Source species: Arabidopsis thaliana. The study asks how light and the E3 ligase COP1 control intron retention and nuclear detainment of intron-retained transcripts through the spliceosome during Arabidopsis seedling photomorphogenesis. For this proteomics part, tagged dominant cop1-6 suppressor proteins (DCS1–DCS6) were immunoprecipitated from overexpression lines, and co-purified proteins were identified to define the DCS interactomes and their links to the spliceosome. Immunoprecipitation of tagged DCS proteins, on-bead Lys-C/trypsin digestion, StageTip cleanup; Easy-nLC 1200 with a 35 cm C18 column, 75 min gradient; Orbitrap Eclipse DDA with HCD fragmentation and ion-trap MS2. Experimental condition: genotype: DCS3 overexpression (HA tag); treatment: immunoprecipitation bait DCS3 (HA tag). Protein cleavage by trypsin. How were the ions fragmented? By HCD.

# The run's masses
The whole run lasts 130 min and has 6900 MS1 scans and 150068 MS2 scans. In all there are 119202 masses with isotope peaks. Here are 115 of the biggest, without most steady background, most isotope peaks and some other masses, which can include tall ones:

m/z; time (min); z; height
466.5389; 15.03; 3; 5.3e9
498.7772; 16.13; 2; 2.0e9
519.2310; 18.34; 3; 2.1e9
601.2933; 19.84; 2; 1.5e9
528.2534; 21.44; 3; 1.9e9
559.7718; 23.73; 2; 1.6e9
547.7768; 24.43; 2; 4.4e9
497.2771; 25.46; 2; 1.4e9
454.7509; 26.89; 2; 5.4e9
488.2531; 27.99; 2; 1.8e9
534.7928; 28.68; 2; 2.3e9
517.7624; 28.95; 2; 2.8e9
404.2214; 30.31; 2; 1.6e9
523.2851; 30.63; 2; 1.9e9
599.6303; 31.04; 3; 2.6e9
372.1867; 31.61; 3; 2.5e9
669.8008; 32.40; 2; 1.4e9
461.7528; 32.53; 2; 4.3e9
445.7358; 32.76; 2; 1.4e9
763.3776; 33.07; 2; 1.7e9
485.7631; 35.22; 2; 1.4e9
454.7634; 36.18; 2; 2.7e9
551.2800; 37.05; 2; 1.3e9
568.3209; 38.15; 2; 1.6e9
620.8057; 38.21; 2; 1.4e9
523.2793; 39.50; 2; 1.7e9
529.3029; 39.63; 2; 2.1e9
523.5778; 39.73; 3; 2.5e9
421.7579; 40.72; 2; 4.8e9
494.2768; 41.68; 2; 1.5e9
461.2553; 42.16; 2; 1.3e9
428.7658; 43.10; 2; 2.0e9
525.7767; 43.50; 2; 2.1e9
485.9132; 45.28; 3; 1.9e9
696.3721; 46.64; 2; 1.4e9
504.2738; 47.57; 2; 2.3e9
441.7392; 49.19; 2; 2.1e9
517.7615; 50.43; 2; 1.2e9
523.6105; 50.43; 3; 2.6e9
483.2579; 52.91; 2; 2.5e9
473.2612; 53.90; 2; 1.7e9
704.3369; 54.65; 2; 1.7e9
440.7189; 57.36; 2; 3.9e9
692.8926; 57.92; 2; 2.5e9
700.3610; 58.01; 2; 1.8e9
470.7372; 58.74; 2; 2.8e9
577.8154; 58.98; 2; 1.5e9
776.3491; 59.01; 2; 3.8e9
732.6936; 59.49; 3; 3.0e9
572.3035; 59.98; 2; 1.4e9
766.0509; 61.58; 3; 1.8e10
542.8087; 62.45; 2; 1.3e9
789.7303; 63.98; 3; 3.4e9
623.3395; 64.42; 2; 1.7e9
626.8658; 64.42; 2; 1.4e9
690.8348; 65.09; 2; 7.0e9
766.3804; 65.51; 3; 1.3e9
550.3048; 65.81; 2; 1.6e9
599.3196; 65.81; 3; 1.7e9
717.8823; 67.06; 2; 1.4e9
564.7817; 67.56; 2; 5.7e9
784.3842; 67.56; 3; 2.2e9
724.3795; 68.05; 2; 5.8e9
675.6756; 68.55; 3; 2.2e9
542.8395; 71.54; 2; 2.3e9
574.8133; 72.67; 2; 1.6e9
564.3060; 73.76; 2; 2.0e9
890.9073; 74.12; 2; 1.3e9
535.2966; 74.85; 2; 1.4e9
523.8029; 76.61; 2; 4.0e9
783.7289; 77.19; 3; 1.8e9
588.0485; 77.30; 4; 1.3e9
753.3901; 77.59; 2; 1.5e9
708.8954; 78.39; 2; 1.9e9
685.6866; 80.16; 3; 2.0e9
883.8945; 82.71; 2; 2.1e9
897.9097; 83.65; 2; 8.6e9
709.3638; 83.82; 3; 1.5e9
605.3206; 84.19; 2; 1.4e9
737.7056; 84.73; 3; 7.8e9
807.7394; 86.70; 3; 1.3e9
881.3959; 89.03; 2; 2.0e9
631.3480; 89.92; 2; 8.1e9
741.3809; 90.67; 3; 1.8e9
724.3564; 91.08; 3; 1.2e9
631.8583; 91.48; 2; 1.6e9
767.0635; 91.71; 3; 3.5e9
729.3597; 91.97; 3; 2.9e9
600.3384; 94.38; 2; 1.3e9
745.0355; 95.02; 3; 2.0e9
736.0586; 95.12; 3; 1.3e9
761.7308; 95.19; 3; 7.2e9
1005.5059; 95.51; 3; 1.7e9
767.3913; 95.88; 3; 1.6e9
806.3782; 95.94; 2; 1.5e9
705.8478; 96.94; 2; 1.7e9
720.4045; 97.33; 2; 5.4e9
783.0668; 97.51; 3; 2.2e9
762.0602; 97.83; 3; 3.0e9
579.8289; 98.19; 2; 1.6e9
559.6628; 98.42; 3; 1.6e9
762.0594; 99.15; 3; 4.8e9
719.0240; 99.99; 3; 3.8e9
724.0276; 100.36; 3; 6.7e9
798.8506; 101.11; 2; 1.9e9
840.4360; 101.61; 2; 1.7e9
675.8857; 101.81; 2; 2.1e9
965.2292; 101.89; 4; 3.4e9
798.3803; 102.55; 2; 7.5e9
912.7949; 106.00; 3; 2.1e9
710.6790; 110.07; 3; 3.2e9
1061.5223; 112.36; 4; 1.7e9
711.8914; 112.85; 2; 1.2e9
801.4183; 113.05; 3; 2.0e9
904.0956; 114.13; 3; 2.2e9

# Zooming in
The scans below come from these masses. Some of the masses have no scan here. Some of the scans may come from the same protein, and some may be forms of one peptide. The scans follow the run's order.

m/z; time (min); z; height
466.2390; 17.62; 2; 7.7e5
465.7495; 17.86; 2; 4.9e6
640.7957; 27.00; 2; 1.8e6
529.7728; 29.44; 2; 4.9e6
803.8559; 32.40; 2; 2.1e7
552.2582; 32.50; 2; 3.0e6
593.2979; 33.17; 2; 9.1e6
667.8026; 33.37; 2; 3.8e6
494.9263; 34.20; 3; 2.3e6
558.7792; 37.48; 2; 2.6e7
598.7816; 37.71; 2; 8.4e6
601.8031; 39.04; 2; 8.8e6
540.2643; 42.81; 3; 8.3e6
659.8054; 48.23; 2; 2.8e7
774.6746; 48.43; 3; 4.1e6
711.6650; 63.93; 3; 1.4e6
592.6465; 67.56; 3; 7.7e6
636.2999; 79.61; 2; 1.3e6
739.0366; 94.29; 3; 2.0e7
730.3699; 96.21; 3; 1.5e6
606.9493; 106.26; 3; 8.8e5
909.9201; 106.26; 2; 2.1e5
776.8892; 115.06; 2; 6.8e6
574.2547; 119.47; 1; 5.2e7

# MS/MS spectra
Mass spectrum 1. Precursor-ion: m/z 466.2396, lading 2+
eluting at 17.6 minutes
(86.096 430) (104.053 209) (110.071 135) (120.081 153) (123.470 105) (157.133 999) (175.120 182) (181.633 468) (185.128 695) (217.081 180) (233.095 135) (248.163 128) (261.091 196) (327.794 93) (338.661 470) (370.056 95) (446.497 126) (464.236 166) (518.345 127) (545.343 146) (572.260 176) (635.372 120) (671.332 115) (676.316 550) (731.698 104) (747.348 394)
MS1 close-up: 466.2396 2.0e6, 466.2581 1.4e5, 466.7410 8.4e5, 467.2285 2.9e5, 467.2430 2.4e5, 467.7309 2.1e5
Ion assignments:
- a2, 157.133
- b2, 185.128
- y6, 676.316
- y6 2+, 338.661
- imm. L/I, 86.096
- y7, 747.348
- internal SE, 217.081
- y4, 464.236
- y2, 248.163
Candidate: ALAPDSETK [75%]
Protein: YTH domain-containing protein ECT3 (ECT3, F4K1Z0), if the peptide is right

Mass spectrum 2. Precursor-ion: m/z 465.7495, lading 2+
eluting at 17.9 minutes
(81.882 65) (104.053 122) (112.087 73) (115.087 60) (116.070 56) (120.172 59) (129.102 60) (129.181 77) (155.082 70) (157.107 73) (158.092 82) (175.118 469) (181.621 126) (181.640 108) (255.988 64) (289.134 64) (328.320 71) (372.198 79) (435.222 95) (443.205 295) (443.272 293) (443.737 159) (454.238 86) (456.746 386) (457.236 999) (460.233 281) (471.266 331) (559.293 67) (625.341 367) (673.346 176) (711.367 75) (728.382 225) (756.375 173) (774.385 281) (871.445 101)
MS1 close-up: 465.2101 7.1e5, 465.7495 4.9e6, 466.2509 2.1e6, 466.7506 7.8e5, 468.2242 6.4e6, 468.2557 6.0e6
Ion assignments:
- precursor-NH3 2+, 457.236
- y1, 175.118
- precursor-H2O 2+, 456.746
- b6, 625.341
- b4, 471.266
- y4-NH3, 443.205
- a4, 443.272
- y4, 460.233
- y7, 774.385
- a7, 728.382
- y6, 673.346
- b7, 756.375
- imm. M, 104.053
- b4-NH3, 454.238
- y1-NH3, 158.092
- b3, 372.198
- y1-H2O, 157.107
- imm. R-NH3, 112.087
- internal PG, 155.082
- y5, 559.293
- y2-NH3, 289.134
Candidate: RTNVPGMR [99%]
Protein: Polyadenylate-binding protein 1 (PABN1, Q93VI4)

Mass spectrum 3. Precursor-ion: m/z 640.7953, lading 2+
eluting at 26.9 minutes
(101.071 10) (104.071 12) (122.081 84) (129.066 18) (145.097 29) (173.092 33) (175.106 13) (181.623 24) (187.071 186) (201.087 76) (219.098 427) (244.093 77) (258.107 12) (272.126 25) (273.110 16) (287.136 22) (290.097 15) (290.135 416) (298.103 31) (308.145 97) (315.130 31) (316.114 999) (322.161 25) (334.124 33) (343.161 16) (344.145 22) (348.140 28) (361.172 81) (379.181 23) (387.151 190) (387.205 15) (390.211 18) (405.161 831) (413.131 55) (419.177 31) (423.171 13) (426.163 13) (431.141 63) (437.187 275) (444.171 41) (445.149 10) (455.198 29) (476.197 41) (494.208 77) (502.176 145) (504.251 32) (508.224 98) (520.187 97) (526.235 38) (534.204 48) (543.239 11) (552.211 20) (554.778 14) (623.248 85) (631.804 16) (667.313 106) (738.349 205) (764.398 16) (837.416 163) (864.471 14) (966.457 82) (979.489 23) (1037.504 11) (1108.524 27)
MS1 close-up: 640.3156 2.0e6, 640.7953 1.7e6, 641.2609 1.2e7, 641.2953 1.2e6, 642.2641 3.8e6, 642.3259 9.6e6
Ion assignments:
- y7, 738.349
- y8, 837.416
- y6, 667.313
- y9, 966.457
- y7-NH3 2+, 361.172
- b3, 244.093
- b5, 444.171
- y5, 504.251
- b4, 315.130
- a4, 287.136
- y4, 390.211
- b2, 129.066
- b5-H2O, 426.163
- y10, 1037.504
- b6, 543.239
- a2, 101.071
Candidate: GADAEVAYNSAGR [99%]
Protein: Dentin sialophosphoprotein-like protein (T5N23_120, Q9M1S4)

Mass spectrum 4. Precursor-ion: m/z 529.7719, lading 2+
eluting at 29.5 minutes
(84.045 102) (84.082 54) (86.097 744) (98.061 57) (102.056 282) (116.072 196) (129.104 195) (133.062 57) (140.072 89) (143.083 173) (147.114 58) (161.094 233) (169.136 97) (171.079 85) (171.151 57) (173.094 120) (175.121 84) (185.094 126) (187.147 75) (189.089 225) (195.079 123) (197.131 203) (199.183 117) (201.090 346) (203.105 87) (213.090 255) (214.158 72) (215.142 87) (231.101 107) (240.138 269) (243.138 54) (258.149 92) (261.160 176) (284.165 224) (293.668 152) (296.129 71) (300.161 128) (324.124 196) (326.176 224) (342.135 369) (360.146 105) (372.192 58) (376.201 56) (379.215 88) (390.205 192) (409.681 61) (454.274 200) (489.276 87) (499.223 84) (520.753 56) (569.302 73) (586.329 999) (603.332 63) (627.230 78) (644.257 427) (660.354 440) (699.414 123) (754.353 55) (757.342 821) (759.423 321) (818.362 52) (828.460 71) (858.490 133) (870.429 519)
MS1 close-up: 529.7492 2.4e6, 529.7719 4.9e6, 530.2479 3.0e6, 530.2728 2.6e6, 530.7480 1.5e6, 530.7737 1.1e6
Ion assignments:
- y5, 586.329
- imm. L/I, 86.097
- b3-H2O, 342.135
- a1, 102.056
- b2-H2O, 213.090
- internal PVE, 326.176
- internal PVEK, 454.274
- y3, 390.205
- y2, 261.160
- y5 2+, 293.668
- y6, 699.414
- b2, 231.101
- b3, 360.146
- imm. E-H2O, 84.045
- a2, 203.105
- y4, 489.276
- y5-NH3, 569.302
- y7, 828.460
- y3-H2O, 372.192
- y1, 133.062
- imm. K-NH3, 84.082
Candidate: ETELPVEKN [99%]
Protein: YTH domain-containing protein ECT3 (ECT3, F4K1Z0)

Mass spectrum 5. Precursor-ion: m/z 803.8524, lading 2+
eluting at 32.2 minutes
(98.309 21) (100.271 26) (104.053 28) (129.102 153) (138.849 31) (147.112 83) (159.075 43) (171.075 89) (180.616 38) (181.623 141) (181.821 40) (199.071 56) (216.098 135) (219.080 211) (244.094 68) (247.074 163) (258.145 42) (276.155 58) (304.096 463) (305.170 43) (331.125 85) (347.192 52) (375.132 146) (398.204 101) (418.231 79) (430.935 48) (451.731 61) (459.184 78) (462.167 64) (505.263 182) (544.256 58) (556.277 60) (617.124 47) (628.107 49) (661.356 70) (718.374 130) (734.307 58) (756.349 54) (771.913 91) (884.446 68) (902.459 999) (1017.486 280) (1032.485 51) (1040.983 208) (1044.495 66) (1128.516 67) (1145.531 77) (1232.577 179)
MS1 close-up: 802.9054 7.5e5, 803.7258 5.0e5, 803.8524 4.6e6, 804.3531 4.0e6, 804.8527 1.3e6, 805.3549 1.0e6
Ion assignments:
- y10, 902.459
- b3, 304.096
- y11, 1017.486
- a2, 219.080
- y5, 505.263
- y13, 1232.577
- b2, 247.074
- y1-H2O, 129.102
- b4, 375.132
- internal SQ, 216.098
- y8, 718.374
- internal PSGGV, 398.204
- internal SQD, 331.125
- y1, 147.112
- y4, 418.231
- y12, 1145.531
- y7, 661.356
- y10-H2O, 884.446
- internal QD, 244.094
- y12-NH3, 1128.516
- b5, 462.167
- y10 2+, 451.731
- y2, 276.155
- y3, 347.192
- internal AS, 159.075
- y2-H2O, 258.145
- imm. M, 104.053
Candidate: DMGASQDPSGGVSAAEK [99%]
Protein: Polyadenylate-binding protein 1 (PABN1, Q93VI4)

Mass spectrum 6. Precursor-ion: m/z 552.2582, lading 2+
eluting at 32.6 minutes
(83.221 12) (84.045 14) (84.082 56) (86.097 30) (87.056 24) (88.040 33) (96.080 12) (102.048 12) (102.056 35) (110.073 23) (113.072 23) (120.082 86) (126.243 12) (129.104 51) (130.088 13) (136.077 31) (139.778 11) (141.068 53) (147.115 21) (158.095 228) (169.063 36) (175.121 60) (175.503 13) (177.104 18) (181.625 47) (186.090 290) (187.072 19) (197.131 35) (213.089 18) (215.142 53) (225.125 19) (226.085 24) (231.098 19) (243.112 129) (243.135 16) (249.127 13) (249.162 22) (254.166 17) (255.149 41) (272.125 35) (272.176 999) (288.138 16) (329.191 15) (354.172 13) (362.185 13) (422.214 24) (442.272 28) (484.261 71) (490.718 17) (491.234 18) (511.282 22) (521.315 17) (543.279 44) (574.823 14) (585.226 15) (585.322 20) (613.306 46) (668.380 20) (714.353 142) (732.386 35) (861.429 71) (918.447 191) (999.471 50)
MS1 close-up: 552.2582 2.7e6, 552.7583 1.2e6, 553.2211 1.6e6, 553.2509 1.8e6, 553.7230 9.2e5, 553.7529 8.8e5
Ion assignments:
- y2, 272.176
- b2, 186.090
- a2, 158.095
- y8, 918.447
- y6, 714.353
- b3, 243.112
- imm. F, 120.082
- y7, 861.429
- y4, 484.261
- y1, 175.121
- y5, 613.306
- y2-NH3, 255.149
- b2-NH3, 169.063
- imm. E, 102.056
- imm. D, 88.040
- y7-H2O 2+, 422.214
- a1, 87.056
- b3-NH3, 226.085
- b5, 491.234
- internal PD, 213.089
- y2-H2O, 254.166
- imm. E-H2O, 84.045
- internal FT, 249.127
Candidate: NAGFTEPDPR [99%]
Protein: Bifunctional aspartokinase/homoserine dehydrogenase 2, chloroplastic (AKHSDH2, O81852)

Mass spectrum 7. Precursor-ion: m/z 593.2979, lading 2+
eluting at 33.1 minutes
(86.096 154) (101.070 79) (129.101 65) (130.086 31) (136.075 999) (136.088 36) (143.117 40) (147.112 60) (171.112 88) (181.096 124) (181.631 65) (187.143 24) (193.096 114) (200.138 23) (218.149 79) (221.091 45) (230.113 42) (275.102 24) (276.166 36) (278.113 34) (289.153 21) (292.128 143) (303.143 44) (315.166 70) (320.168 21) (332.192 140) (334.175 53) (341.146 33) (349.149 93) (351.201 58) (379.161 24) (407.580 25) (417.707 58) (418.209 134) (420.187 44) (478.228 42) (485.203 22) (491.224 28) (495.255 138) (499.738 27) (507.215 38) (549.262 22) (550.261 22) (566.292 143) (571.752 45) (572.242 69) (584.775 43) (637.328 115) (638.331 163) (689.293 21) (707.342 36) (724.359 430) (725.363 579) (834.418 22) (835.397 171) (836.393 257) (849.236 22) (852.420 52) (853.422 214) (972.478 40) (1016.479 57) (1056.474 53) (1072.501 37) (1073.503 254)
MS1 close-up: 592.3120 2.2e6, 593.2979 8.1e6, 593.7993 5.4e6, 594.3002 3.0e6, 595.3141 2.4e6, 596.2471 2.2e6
Ion assignments:
- imm. Y, 136.075
- y7, 724.359
- b8-H2O, 836.393
- y8-NH3, 835.397
- imm. L/I, 86.096
- y5, 566.292
- internal YQ, 292.128
- y3, 332.192
- y4, 495.255
- y6, 637.328
- internal GY-CO, 193.096
- internal GYQ, 349.149
- b2, 171.112
- y2, 218.149
- imm. Q, 101.070
- y3-NH3, 315.166
- y1-H2O, 129.101
- y1, 147.112
- y8-H2O 2+, 417.707
- b3, 334.175
- y8, 852.420
- internal GY, 221.091
- internal AAYN, 420.187
- y4-NH3, 478.228
- internal SAA, 230.113
- a2, 143.117
- y10, 1072.501
- internal YN, 278.113
- y1-NH3, 130.086
- internal YQS, 379.161
- y2-H2O, 200.138
- b5, 549.262
Candidate: LGYQSAAYNAK [99%]
Protein: YTH domain-containing protein ECT3 (ECT3, F4K1Z0)

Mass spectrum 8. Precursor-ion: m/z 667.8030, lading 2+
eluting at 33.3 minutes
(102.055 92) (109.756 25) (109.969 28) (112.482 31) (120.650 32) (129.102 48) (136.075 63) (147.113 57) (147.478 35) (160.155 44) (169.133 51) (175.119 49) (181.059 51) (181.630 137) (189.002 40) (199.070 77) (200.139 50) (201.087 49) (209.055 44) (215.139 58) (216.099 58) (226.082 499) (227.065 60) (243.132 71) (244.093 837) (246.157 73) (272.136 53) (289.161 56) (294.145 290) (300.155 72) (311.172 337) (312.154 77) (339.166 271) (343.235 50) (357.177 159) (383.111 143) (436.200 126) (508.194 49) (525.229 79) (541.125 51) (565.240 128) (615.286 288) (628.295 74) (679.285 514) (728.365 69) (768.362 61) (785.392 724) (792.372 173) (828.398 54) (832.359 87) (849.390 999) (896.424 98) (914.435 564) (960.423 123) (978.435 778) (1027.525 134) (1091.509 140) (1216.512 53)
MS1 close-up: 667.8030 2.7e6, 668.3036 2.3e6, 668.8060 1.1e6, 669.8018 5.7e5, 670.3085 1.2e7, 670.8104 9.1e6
Ion assignments:
- y7, 849.390
- b2, 244.093
- y8, 978.435
- y7-CH4SO, 785.392
- y8-CH4SO, 914.435
- y5, 679.285
- b2-H2O, 226.082
- y5-CH4SO, 615.286
- b3-H2O, 339.166
- y6, 792.372
- b3, 357.177
- y9, 1091.509
- y4, 565.240
- y3, 436.200
- y8-H2O, 960.423
- a1, 102.055
- y7-NH3, 832.359
- b5-H2O, 525.229
- internal IEG, 300.155
- internal IE, 243.132
- y6-CH4SO, 728.365
- b2-NH3, 227.065
- a2, 216.099
- internal IE-CO, 215.139
- y2, 289.161
- y2-NH3, 272.136
- y1, 175.119
Candidate: ENIEGLNEM(+15.99)NR [99%]
Protein: YTH domain-containing protein ECT3 (ECT3, F4K1Z0)

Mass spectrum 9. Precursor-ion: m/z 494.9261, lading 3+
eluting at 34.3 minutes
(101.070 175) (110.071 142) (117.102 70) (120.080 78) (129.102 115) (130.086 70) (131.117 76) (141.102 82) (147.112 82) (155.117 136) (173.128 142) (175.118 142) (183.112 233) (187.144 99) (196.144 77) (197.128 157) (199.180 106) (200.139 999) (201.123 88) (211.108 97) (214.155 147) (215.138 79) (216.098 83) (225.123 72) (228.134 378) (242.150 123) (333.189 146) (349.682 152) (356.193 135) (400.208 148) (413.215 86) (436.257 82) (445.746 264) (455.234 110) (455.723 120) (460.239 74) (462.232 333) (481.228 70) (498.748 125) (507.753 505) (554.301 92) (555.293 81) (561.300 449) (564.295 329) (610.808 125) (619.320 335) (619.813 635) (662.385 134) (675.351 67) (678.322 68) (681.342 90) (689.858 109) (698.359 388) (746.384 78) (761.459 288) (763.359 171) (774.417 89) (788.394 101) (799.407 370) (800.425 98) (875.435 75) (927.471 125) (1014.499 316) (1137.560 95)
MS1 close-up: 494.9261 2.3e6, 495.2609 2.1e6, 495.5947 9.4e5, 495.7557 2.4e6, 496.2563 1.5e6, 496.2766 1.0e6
Ion assignments:
- a2, 200.139
- y11-NH3 2+, 619.813
- y9 2+, 507.753
- y5, 561.300
- y6, 698.359
- b2, 228.134
- y7, 799.407
- y11-H2O 2+, 619.320
- y4, 462.232
- y10 2+, 564.295
- y9, 1014.499
- internal LS-H2O, 183.112
- imm. Q, 101.070
- y6 2+, 349.682
- y7 2+, 400.208
- internal LQ-CO, 214.155
- y3, 333.189
- internal LS-CO, 173.128
- imm. H, 110.071
- y1, 175.118
- b3, 356.193
- y8, 927.471
- y9-H2O 2+, 498.748
- internal LQ, 242.150
- y8-NH3 2+, 455.723
- y8-H2O 2+, 455.234
- b2-NH3, 211.108
- internal LS, 201.123
- internal SQ, 216.098
- y10-H2O 2+, 555.293
Candidate: NLQLSQTHVEASR [99%]
Protein: 3-ketoacyl-CoA synthase 9 (KCS9, Q9SIX1)

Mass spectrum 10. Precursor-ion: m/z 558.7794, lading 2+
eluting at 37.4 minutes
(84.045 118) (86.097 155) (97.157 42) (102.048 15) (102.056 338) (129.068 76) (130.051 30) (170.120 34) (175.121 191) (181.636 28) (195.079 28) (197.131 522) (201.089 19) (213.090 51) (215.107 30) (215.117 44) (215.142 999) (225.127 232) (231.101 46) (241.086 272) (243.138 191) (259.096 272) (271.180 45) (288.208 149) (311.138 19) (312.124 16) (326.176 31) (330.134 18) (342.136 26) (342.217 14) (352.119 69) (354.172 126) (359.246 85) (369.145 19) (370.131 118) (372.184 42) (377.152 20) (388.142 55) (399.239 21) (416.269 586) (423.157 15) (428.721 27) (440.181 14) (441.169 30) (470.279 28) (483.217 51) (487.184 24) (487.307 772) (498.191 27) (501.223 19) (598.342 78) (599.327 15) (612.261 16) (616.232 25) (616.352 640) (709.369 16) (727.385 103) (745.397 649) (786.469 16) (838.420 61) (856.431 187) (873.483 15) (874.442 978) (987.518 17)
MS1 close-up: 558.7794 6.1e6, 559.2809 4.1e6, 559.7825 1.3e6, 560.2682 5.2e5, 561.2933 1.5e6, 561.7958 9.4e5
Ion assignments:
- a2, 215.142
- y8, 874.442
- y5, 487.307
- y7, 745.397
- y6, 616.352
- y4, 416.269
- a1, 102.056
- internal EE, 259.096
- internal EE-H2O, 241.086
- b2-H2O, 225.127
- y1, 175.121
- b2, 243.138
- y8-H2O, 856.431
- imm. L/I, 86.097
- y2, 288.208
- b3-H2O, 354.172
- internal EEE-H2O, 370.131
- imm. E-H2O, 84.045
- y7-H2O, 727.385
- y3, 359.246
- y6-H2O, 598.342
- internal AG, 129.068
- internal EEE, 388.142
- b4-H2O, 483.217
- internal EE-CO, 231.101
- y2-NH3, 271.180
- b3, 372.184
- y5-NH3, 470.279
- y8-H2O 2+, 428.721
- y4-NH3, 399.239
- internal EA, 201.089
- b4, 501.223
- internal EEA, 330.134
- y9, 987.518
- b5-H2O, 612.261
- internal EEA-H2O, 312.124
- y6-NH3, 599.327
- y3-NH3, 342.217
Candidate: EIEEEAGALR [99%]
Protein: Polyadenylate-binding protein 1 (PABN1, Q93VI4)

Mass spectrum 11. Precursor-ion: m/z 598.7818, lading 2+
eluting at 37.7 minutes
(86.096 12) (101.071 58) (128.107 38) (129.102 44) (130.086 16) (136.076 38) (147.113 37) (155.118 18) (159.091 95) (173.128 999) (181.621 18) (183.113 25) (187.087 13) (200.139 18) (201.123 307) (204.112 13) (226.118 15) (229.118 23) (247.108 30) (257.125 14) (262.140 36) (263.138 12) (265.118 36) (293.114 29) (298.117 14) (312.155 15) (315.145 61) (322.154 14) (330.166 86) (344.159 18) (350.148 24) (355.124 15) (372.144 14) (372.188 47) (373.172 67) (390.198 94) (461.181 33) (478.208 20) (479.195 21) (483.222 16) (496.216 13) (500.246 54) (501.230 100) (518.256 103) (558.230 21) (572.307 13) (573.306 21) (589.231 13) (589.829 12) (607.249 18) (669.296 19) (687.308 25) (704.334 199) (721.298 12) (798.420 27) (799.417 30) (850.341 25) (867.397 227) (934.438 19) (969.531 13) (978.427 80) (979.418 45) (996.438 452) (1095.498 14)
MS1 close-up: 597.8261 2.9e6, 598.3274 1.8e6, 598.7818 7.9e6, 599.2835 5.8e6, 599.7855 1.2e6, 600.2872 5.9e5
Ion assignments:
- a2, 173.128
- y7, 996.438
- b2, 201.123
- y6, 867.397
- y5, 704.334
- y4, 518.256
- y4-NH3, 501.230
- imm. W, 159.091
- y3, 390.198
- b3, 330.166
- y7-H2O, 978.427
- y3-NH3, 373.172
- internal WQ, 315.145
- imm. Q, 101.071
- y4-H2O, 500.246
- y3-H2O, 372.188
- y7-NH3, 979.418
- y1-H2O, 129.102
- imm. Y, 136.076
- y1, 147.113
- internal EY-CO, 265.118
- y2, 262.140
- internal EYW-H2O, 461.181
- internal EY, 293.114
- b2-H2O, 183.113
- y5-NH3, 687.308
- internal YW, 350.148
- internal VE, 229.118
- internal EYW, 479.195
- internal WQQD, 558.230
- internal YWQ, 478.208
- y5-NH3 2+, 344.159
- internal EYWQ, 607.249
- y1-NH3, 130.086
- b3-H2O, 312.155
- internal QQ, 257.125
- internal YW-CO, 322.154
Candidate: TVEYWQQDK [99%]
Protein: YTH domain-containing protein ECT3 (ECT3, F4K1Z0)

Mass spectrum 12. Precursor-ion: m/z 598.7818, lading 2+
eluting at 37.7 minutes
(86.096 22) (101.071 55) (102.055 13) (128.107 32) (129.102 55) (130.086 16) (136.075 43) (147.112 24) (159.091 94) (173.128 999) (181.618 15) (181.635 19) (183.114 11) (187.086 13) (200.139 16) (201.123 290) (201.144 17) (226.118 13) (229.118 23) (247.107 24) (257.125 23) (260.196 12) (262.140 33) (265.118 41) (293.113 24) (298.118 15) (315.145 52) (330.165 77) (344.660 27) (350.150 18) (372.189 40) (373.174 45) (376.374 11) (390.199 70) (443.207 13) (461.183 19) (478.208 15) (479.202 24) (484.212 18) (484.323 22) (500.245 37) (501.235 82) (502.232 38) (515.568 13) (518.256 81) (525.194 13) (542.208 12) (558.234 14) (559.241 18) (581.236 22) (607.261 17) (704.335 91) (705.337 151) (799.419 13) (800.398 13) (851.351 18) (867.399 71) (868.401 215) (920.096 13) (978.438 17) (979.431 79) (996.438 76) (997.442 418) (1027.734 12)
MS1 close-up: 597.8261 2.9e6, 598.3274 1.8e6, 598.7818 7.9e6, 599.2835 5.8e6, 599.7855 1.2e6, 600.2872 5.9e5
The same precursor as scan 11 and at about the same time. Recurring here: that scan's b3, y1, y2, y3, y4, y5, y6 and y7.
Ion assignments:
- a2, 173.128
- b2, 201.123
- imm. W, 159.091
- y5, 704.335
- y4-NH3, 501.235
- y4, 518.256
- b3, 330.165
- y7, 996.438
- y6, 867.399
- y3, 390.199
- y1-H2O, 129.102
- imm. Q, 101.071
- internal WQ, 315.145
- y3-NH3, 373.174
- imm. Y, 136.075
- internal EY-CO, 265.118
- y3-H2O, 372.189
- y4-H2O, 500.245
- y2, 262.140
- y1, 147.112
- internal EY, 293.113
- internal VE, 229.118
- internal QQ, 257.125
- internal YW, 350.150
- y7-H2O, 978.438
- y1-NH3, 130.086
- internal YWQ, 478.208
- internal WQQD, 558.234
- imm. E, 102.055
- internal WQQ, 443.207
- b2-H2O, 183.114
Candidate: TVEYWQQDK [99%]
Protein: YTH domain-containing protein ECT3 (ECT3, F4K1Z0)

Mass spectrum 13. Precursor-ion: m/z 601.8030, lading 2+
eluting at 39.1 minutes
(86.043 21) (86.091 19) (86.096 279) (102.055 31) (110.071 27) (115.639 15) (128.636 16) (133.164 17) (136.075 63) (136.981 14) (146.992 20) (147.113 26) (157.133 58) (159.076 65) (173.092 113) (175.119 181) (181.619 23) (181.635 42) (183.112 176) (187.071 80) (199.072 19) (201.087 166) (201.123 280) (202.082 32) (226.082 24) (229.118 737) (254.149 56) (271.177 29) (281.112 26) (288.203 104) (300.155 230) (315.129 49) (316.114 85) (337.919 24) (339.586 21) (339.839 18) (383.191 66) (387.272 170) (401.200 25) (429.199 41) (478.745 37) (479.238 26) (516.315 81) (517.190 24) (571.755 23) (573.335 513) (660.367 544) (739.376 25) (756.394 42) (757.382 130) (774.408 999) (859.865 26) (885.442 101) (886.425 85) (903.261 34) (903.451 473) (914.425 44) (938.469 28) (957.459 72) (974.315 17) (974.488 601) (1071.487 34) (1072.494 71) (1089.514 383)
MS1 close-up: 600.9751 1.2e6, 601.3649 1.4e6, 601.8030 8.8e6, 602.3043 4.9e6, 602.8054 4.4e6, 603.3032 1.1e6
Ion assignments:
- y7, 774.408
- b2, 229.118
- y9, 974.488
- y6, 660.367
- y5, 573.335
- y8, 903.451
- y10, 1089.514
- a2, 201.123
- imm. L/I, 86.096
- b3, 300.155
- y1, 175.119
- y3, 387.272
- internal AE, 201.087
- y7-NH3, 757.382
- internal AE-CO, 173.092
- y2, 288.203
- y8-H2O, 885.442
- y8-NH3, 886.425
- internal DAE, 316.114
- y4, 516.315
- internal DA, 187.071
- y9-NH3, 957.459
- y10-NH3, 1072.494
- internal DA-CO, 159.076
- internal AEN, 315.129
- y7-H2O, 756.394
- b4, 429.199
- y9-H2O 2+, 478.745
- internal NS, 202.082
- imm. E, 102.055
- y2-NH3, 271.177
- y9-NH3 2+, 479.238
- a4, 401.200
Candidate: LDAENSGEVLR [99%]
Protein: Bifunctional aspartokinase/homoserine dehydrogenase 2, chloroplastic (AKHSDH2, O81852)

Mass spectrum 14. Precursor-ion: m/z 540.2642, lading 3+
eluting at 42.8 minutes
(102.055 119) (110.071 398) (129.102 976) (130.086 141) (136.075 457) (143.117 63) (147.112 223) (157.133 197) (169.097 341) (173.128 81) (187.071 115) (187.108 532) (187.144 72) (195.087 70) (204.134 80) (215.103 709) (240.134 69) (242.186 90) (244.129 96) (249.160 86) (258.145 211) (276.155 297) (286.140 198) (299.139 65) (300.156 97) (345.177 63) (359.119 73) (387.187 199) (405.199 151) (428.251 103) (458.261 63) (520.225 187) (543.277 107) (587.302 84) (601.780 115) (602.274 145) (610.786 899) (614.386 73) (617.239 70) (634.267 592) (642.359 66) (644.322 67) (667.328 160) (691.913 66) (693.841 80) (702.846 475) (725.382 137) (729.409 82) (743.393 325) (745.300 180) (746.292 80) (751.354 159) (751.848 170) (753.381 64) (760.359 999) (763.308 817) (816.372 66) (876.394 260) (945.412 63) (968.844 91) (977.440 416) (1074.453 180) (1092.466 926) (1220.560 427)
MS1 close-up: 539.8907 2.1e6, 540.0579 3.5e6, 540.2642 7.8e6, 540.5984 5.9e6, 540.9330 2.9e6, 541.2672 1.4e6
Ion assignments:
- y13 2+, 760.359
- y1-H2O, 129.102
- y9, 1092.466
- y10 2+, 610.786
- y6, 763.308
- b2, 215.103
- y5, 634.267
- a2, 187.108
- y12 2+, 702.846
- y10, 1220.560
- y8, 977.440
- b7, 743.393
- y2, 276.155
- y7, 876.394
- y1, 147.112
- a3, 258.145
- y3-H2O, 387.187
- b3, 286.140
- y4, 520.225
- y9-H2O, 1074.453
- y6-H2O, 745.300
- y13-NH3 2+, 751.848
- y11 2+, 667.328
- y13-H2O 2+, 751.354
- y3, 405.199
- y10-NH3 2+, 602.274
- y1-NH3, 130.086
- b7-H2O, 725.382
- imm. E, 102.055
- internal DA, 187.071
- y10-H2O 2+, 601.780
- internal DAIK, 428.251
- internal DAI, 300.156
- internal KD, 244.129
- internal IK, 242.186
- y12-H2O 2+, 693.841
- internal END, 359.119
- y5-NH3, 617.239
- internal KDT, 345.177
- internal IKDT, 458.261
Candidate: VDAIKDTLENDEEK [99%]
Protein: Chaperonin 60 subunit beta 2, chloroplastic (CPN60B2, Q9LJE4)

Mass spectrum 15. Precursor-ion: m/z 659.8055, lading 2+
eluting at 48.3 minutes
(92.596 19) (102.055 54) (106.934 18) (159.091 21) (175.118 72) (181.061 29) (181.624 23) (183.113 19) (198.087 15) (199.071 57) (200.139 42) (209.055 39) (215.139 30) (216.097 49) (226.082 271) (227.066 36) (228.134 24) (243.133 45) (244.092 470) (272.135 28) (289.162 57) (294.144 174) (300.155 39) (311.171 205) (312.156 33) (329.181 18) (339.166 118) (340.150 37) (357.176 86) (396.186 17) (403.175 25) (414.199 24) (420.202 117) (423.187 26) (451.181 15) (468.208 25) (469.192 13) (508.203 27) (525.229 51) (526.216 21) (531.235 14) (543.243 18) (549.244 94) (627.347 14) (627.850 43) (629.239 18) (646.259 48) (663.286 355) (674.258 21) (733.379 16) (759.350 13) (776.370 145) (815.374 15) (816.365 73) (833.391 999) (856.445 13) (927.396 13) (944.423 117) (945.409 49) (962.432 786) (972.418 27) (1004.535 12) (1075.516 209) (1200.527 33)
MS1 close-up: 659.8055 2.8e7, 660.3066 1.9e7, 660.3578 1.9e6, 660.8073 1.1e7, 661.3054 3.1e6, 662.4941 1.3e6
Relative to scan 8, this peptide measures about 15.99 Da lighter. Shared peaks include scan 8's b2, b3, y1 and y2. Moved by the same mass: that scan's y3 to 420.202, y4 to 549.244, y5 to 663.286, y6 to 776.370, y7 to 833.391.
Ion assignments:
- y7, 833.391
- y8, 962.432
- b2, 244.092
- y5, 663.286
- b2-H2O, 226.082
- y9, 1075.516
- y6, 776.370
- b3-H2O, 339.166
- y8-H2O, 944.423
- y3, 420.202
- y4, 549.244
- b3, 357.176
- y7-NH3, 816.365
- y1, 175.118
- y2, 289.162
- a1, 102.055
- b5-H2O, 525.229
- y8-NH3, 945.409
- a2, 216.097
- y5-NH3, 646.259
- internal IE, 243.133
- internal NI-CO, 200.139
- internal IEG, 300.155
- b3-NH3, 340.150
- b2-NH3, 227.066
- internal IE-CO, 215.139
- y2-NH3, 272.135
- b4-H2O, 468.208
- y3-NH3, 403.175
- internal NIEG, 414.199
- internal NI, 228.134
- b5-NH3, 526.216
- b5, 543.243
- a3, 329.181
- y7-H2O, 815.374
- y4-H2O, 531.235
- y6-NH3, 759.350
- b4-NH3, 469.192
Candidate: ENIEGLNEMNR [99%]
Protein: YTH domain-containing protein ECT3 (ECT3, F4K1Z0)

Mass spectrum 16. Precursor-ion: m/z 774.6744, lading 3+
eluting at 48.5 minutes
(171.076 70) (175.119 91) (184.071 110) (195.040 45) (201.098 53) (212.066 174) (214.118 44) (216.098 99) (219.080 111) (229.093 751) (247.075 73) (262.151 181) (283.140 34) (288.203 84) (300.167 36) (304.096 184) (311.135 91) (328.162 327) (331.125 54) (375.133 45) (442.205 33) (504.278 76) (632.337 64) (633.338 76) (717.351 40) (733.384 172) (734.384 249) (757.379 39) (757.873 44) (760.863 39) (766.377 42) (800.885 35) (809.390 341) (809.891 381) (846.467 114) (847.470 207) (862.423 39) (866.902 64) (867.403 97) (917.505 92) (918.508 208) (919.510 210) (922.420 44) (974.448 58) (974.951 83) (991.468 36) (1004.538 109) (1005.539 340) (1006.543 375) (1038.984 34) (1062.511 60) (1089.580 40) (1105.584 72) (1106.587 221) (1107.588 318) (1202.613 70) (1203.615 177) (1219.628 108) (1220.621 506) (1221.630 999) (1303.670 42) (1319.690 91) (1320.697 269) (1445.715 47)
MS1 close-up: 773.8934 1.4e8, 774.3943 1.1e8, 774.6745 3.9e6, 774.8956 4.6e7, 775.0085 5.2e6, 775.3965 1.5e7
Relative to scan 5, this peptide measures about 715.31 Da heavier. Recurring here: scan 5's b2, b3 and b4. Moved by the same mass, divided by the ion's charge: that scan's y1 to 862.423 (y7 here), y2 to 991.468 (y8 here), y3 to 1062.511 (y9 here), y10 2+ to 809.390 (y16 2+ here).
Ion assignments:
- y16 2+ 13C, 809.891
- y16 2+, 809.390
- b3, 304.096
- y2, 262.151
- a2, 219.080
- y17 2+ 13C, 867.403
- y1, 175.119
- y19 2+ 13C, 974.951
- b2, 247.075
- y17 2+, 866.902
- y9, 1062.511
- y19 2+, 974.448
- b4, 375.133
- y18-NH3 2+, 922.420
- y14 2+, 717.351
- y7, 862.423
- y15 2+, 760.863
- y8, 991.468
Candidate: DMGASQDPSGGVSAAEKEEVDSR [98%]
Protein: Polyadenylate-binding protein 1 (PABN1, Q93VI4)
Further peaks fit a co-eluting peptide: NNVNTSALTQSEIR, 2+, precursor 773.89. Ions: b2 229.093, y2 288.203, b3 328.162, b4 442.205, y4 504.278, y5 632.337, y6 733.384, y7 846.467, y8 917.505, y9 1004.538, y10 1105.584, y11 1219.628

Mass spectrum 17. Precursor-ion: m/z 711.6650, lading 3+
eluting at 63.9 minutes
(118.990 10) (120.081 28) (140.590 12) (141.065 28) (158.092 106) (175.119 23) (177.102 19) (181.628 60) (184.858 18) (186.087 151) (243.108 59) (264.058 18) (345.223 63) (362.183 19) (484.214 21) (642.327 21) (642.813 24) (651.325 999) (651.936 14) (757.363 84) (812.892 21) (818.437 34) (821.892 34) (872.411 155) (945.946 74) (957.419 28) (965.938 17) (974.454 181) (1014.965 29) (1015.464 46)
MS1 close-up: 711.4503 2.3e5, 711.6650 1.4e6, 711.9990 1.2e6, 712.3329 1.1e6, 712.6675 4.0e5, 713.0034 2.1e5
Relative to scan 6, the neutral mass is about 1029.47 Da heavier. The peaks in common include scan 6's b2, b3 and y1.
Ion assignments:
- y12 2+, 651.325
- y18 2+, 974.454
- y16 2+, 872.411
- b2, 186.087
- a2, 158.092
- y14 2+, 757.363
- y17 2+, 945.946
- y3, 345.223
- b3, 243.108
- y15 2+, 821.892
- y8, 818.437
- imm. F, 120.081
- y12-NH3 2+, 642.813
- y1, 175.119
- internal DPRD, 484.214
- y12-H2O 2+, 642.327
- y18-NH3 2+, 965.938
Candidate: NAGFTEPDPRDDLSGTDVAR [90%]
Protein: Bifunctional aspartokinase/homoserine dehydrogenase 2, chloroplastic (AKHSDH2, O81852)

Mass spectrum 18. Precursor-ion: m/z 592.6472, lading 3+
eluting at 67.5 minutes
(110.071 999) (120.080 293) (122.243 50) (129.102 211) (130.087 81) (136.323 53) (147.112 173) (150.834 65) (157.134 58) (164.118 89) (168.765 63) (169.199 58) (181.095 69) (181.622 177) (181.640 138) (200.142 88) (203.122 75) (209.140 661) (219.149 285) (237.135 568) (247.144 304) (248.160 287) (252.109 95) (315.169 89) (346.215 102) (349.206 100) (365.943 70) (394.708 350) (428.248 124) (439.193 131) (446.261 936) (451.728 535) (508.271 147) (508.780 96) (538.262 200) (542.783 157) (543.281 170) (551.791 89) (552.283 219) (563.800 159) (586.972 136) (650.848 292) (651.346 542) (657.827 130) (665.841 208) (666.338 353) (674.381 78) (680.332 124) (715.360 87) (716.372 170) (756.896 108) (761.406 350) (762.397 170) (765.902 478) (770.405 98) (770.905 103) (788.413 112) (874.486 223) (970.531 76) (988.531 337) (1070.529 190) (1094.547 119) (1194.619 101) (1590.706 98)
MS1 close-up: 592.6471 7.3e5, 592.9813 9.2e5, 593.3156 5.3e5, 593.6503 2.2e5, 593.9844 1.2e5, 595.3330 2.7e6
Ion assignments:
- imm. H, 110.071
- y4, 446.261
- a2, 209.140
- b2, 237.135
- b6, 651.346
- b8 2+, 451.728
- y7, 761.406
- b7 2+, 394.708
- y9, 988.531
- y2, 248.160
- y8, 874.486
- y1-H2O, 129.102
- b12 2+, 665.841
- b5, 538.262
- y1, 147.112
- y5-H2O, 543.281
- b10-H2O 2+, 542.783
- b9 2+, 508.271
- precursor-NH3 3+, 586.972
- b4, 439.193
- y4-H2O, 428.248
- b7, 788.413
- y14 2+ 13C, 770.905
- y3, 349.206
- y14 2+, 770.405
- internal HN, 252.109
- internal NLS, 315.169
- b10 2+, 551.791
- y1-NH3, 130.087
- y9-H2O, 970.531
Candidate: HVSDVLHNLSIDPTTK [99%]
Protein: YTH domain-containing protein ECT3 (ECT3, F4K1Z0)

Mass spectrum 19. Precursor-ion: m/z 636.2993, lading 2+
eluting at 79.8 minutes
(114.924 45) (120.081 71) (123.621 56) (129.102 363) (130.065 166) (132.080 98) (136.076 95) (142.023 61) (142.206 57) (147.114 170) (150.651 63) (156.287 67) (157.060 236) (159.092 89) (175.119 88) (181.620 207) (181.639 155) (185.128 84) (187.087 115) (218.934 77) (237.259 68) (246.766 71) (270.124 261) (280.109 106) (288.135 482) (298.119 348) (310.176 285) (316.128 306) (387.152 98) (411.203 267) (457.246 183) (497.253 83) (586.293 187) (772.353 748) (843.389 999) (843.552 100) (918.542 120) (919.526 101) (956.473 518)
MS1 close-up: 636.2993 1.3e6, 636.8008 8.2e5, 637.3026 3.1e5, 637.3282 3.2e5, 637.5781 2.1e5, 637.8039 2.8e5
Ion assignments:
- y7, 843.389
- y6, 772.353
- y8, 956.473
- a2, 288.135
- y1-H2O, 129.102
- b2-H2O, 298.119
- b2, 316.128
- y2, 310.176
- b3-H2O, 411.203
- y4, 586.293
- y3, 457.246
- y1, 147.114
- internal AGEE, 387.152
- imm. Y, 136.076
- imm. W, 159.092
- internal LA, 185.128
- imm. F, 120.081
Candidate: EWLAGEEFYK [99%]
Protein: AFG1-like ATPase family protein (At2g25530, Q9SKJ6)

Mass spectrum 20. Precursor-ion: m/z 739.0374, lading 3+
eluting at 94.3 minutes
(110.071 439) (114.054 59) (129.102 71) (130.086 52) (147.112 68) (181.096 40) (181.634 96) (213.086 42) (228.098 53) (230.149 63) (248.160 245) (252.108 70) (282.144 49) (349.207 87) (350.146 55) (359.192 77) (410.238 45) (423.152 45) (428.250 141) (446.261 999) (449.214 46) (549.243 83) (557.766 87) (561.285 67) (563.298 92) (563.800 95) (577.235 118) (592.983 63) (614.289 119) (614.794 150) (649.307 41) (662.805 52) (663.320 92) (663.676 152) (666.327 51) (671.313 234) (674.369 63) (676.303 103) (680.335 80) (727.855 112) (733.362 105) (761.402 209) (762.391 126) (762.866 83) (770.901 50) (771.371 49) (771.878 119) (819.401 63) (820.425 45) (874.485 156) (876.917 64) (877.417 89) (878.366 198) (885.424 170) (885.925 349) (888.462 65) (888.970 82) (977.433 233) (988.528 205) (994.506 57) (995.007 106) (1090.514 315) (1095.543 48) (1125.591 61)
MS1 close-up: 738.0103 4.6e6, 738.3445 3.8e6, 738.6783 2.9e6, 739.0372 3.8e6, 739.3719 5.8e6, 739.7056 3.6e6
Against scan 18, this peptide measures about 439.17 Da heavier. Recurring here: that scan's y1, y2, y3, y4, y7, y8 and y9. Shifted by that mass, divided by the ion's charge: that scan's b2 to 676.303 (b6 here), b4 to 878.366 (b8 here), b5 to 977.433 (b9 here), b6 to 1090.514 (b10 here), b7 2+ to 614.289 (b11 2+ here).
Ion assignments:
- y4, 446.261
- imm. H, 110.071
- b16 2+ 13C, 885.925
- b10, 1090.514
- y2, 248.160
- b12 2+, 671.313
- b9, 977.433
- y7, 761.402
- y9, 988.528
- b8, 878.366
- b16 2+, 885.424
- y8, 874.485
- b11 2+ 13C, 614.794
- y4-H2O, 428.250
- b11 2+, 614.289
- b5, 577.235
- b13 2+, 727.855
- y18 2+ 13C, 995.007
- precursor-NH3 3+, 733.362
- b6, 676.303
- y10 2+ 13C, 563.800
- y10 2+, 563.298
- b16-NH3 2+ 13C, 877.417
- y3, 349.207
- a5, 549.243
- y16 2+ 13C, 888.970
- y1-H2O, 129.102
- internal HN, 252.108
- y1, 147.112
- y5, 561.285
- y16 2+, 888.462
- b16-NH3 2+, 876.917
- y2-H2O, 230.149
- y6, 674.369
- b15-NH3 2+, 819.401
- y10, 1125.591
- b1, 114.054
- y18 2+, 994.506
- internal PDH, 350.146
- b2, 228.098
- y1-NH3, 130.086
- b14 2+, 771.371
- internal PDHV, 449.214
- b4-NH3, 423.152
- internal PD, 213.086
Candidate: (+42.01)-ANPDHVSDVLHNLSIDPTTK [99%]
Protein: YTH domain-containing protein ECT3 (ECT3, F4K1Z0)

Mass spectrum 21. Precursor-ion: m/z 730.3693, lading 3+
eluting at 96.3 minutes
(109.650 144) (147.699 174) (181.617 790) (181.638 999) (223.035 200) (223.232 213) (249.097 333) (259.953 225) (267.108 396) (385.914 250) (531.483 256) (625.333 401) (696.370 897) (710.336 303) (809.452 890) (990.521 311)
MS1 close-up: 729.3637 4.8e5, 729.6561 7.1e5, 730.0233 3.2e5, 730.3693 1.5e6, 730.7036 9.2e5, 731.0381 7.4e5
Ion assignments:
- y6, 696.370
- y7, 809.452
- y5, 625.333
- b2, 267.108
- b2-H2O, 249.097
- b6, 710.336
Candidate: EHPFAQLAGSDNIIAFTTTR [90%]
Protein: Bifunctional aspartokinase/homoserine dehydrogenase 2, chloroplastic (AKHSDH2, O81852)

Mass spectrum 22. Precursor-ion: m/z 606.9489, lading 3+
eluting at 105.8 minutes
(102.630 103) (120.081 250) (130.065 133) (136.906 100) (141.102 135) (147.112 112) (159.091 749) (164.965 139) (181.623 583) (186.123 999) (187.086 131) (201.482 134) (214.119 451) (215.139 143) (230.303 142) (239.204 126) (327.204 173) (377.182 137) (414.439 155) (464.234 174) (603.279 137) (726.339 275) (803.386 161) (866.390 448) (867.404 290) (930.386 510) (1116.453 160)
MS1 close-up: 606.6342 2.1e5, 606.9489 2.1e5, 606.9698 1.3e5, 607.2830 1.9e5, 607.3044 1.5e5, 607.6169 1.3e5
Ion assignments:
- a2, 186.123
- imm. W, 159.091
- y8, 930.386
- b2, 214.119
- y8-CH4SO, 866.390
- y6, 726.339
- imm. F, 120.081
- y4, 464.234
- b3, 327.204
- y9, 1116.453
- internal LT, 215.139
- internal TQF, 377.182
- y1, 147.112
Candidate: NVLTQFWGM(+15.99)DFTTDK [99%]
Protein: Small ribosomal subunit protein eS1y (RPS3AB, Q42262)

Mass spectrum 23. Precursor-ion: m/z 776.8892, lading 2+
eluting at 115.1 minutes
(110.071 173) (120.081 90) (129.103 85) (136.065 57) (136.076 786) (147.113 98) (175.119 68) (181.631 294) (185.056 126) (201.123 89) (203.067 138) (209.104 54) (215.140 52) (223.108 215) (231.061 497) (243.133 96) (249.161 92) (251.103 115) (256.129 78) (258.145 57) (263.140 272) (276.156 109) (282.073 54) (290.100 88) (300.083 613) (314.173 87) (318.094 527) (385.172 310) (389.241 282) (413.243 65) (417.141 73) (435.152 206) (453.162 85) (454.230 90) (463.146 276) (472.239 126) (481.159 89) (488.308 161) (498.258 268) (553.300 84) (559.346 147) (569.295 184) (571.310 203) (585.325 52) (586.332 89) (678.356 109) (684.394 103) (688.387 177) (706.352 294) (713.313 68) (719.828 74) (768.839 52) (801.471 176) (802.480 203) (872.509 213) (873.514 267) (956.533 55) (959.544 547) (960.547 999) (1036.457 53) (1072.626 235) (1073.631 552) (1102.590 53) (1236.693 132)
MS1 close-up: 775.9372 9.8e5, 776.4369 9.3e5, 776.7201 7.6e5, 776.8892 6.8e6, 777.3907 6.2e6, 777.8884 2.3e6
Ion assignments:
- imm. Y, 136.076
- b3-H2O, 300.083
- y9, 959.544
- b3, 318.094
- b2, 231.061
- y3, 389.241
- b4-H2O, 463.146
- y10, 1072.626
- internal SY-CO, 223.108
- y8, 872.509
- y6, 688.387
- y7, 801.471
- y4, 488.308
- y5, 559.346
- a2, 203.067
- internal SY, 251.103
- y2, 276.156
- y1, 147.113
- internal LE, 243.133
- internal LS, 201.123
- b4, 481.159
- a3, 290.100
- internal ALE, 314.173
- a4, 453.162
- y1-H2O, 129.103
- internal LEAV, 413.243
- y2-H2O, 258.145
- internal LE-CO, 215.140
Candidate: DDSYLSALEAVLEK [99%]
Protein: Bifunctional aspartokinase/homoserine dehydrogenase 2, chloroplastic (AKHSDH2, O81852)

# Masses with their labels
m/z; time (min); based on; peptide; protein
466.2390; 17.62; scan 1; ALAPDSETK (uncertain); ECT3, if the peptide is right
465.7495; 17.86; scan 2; RTNVPGMR; PABN1
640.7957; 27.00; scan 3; GADAEVAYNSAGR; Dentin sialophosphoprotein-like protein (Q9M1S4)
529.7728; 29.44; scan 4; ETELPVEKN; ECT3
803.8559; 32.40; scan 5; DMGASQDPSGGVSAAEK; PABN1
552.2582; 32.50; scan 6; NAGFTEPDPR; AKHSDH2
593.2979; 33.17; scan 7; LGYQSAAYNAK; ECT3
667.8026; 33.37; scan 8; ENIEGLNEM(+15.99)NR; ECT3
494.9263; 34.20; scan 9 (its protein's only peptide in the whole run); NLQLSQTHVEASR; KCS9 (rests on one peptide)
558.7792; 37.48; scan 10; EIEEEAGALR; PABN1
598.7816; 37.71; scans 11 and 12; TVEYWQQDK; ECT3
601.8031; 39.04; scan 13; LDAENSGEVLR; AKHSDH2
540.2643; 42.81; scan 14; VDAIKDTLENDEEK; CPN60B2
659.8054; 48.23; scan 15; ENIEGLNEMNR; ECT3
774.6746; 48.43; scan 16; DMGASQDPSGGVSAAEKEEVDSR; PABN1
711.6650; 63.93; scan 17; NAGFTEPDPRDDLSGTDVAR; AKHSDH2
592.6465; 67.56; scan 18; HVSDVLHNLSIDPTTK; ECT3
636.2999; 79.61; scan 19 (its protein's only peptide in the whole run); EWLAGEEFYK; AFG1-like ATPase family protein (Q9SKJ6) (rests on one peptide)
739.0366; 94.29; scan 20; (+42.01)-ANPDHVSDVLHNLSIDPTTK; ECT3
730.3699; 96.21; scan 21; EHPFAQLAGSDNIIAFTTTR; AKHSDH2
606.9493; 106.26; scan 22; NVLTQFWGM(+15.99)DFTTDK; RPS3AB
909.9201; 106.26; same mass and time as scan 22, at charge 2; NVLTQFWGM(+15.99)DFTTDK; RPS3AB
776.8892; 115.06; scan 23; DDSYLSALEAVLEK; AKHSDH2
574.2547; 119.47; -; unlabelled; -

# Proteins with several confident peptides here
- Scans 2, 5, 10 and 16: 4 peptides of Polyadenylate-binding protein 1 (PABN1, Q93VI4). These scans cover residues 63-72, 81-103 and 178-185 of its 227 residues.
- Scans 4, 7, 8, 11, 12, 15, 18 and 20: 6 peptides of YTH domain-containing protein ECT3 (ECT3, F4K1Z0). These scans cover residues 2-21, 77-87, 196-206, 336-344 and 481-489 of its 495 residues. Scan 1 may belong here too.
- Scans 6, 13, 17, 21 and 23: 5 peptides of Bifunctional aspartokinase/homoserine dehydrogenase 2, chloroplastic (AKHSDH2, O81852). These scans cover residues 145-158, 756-775, 828-838 and 860-879 of its 916 residues.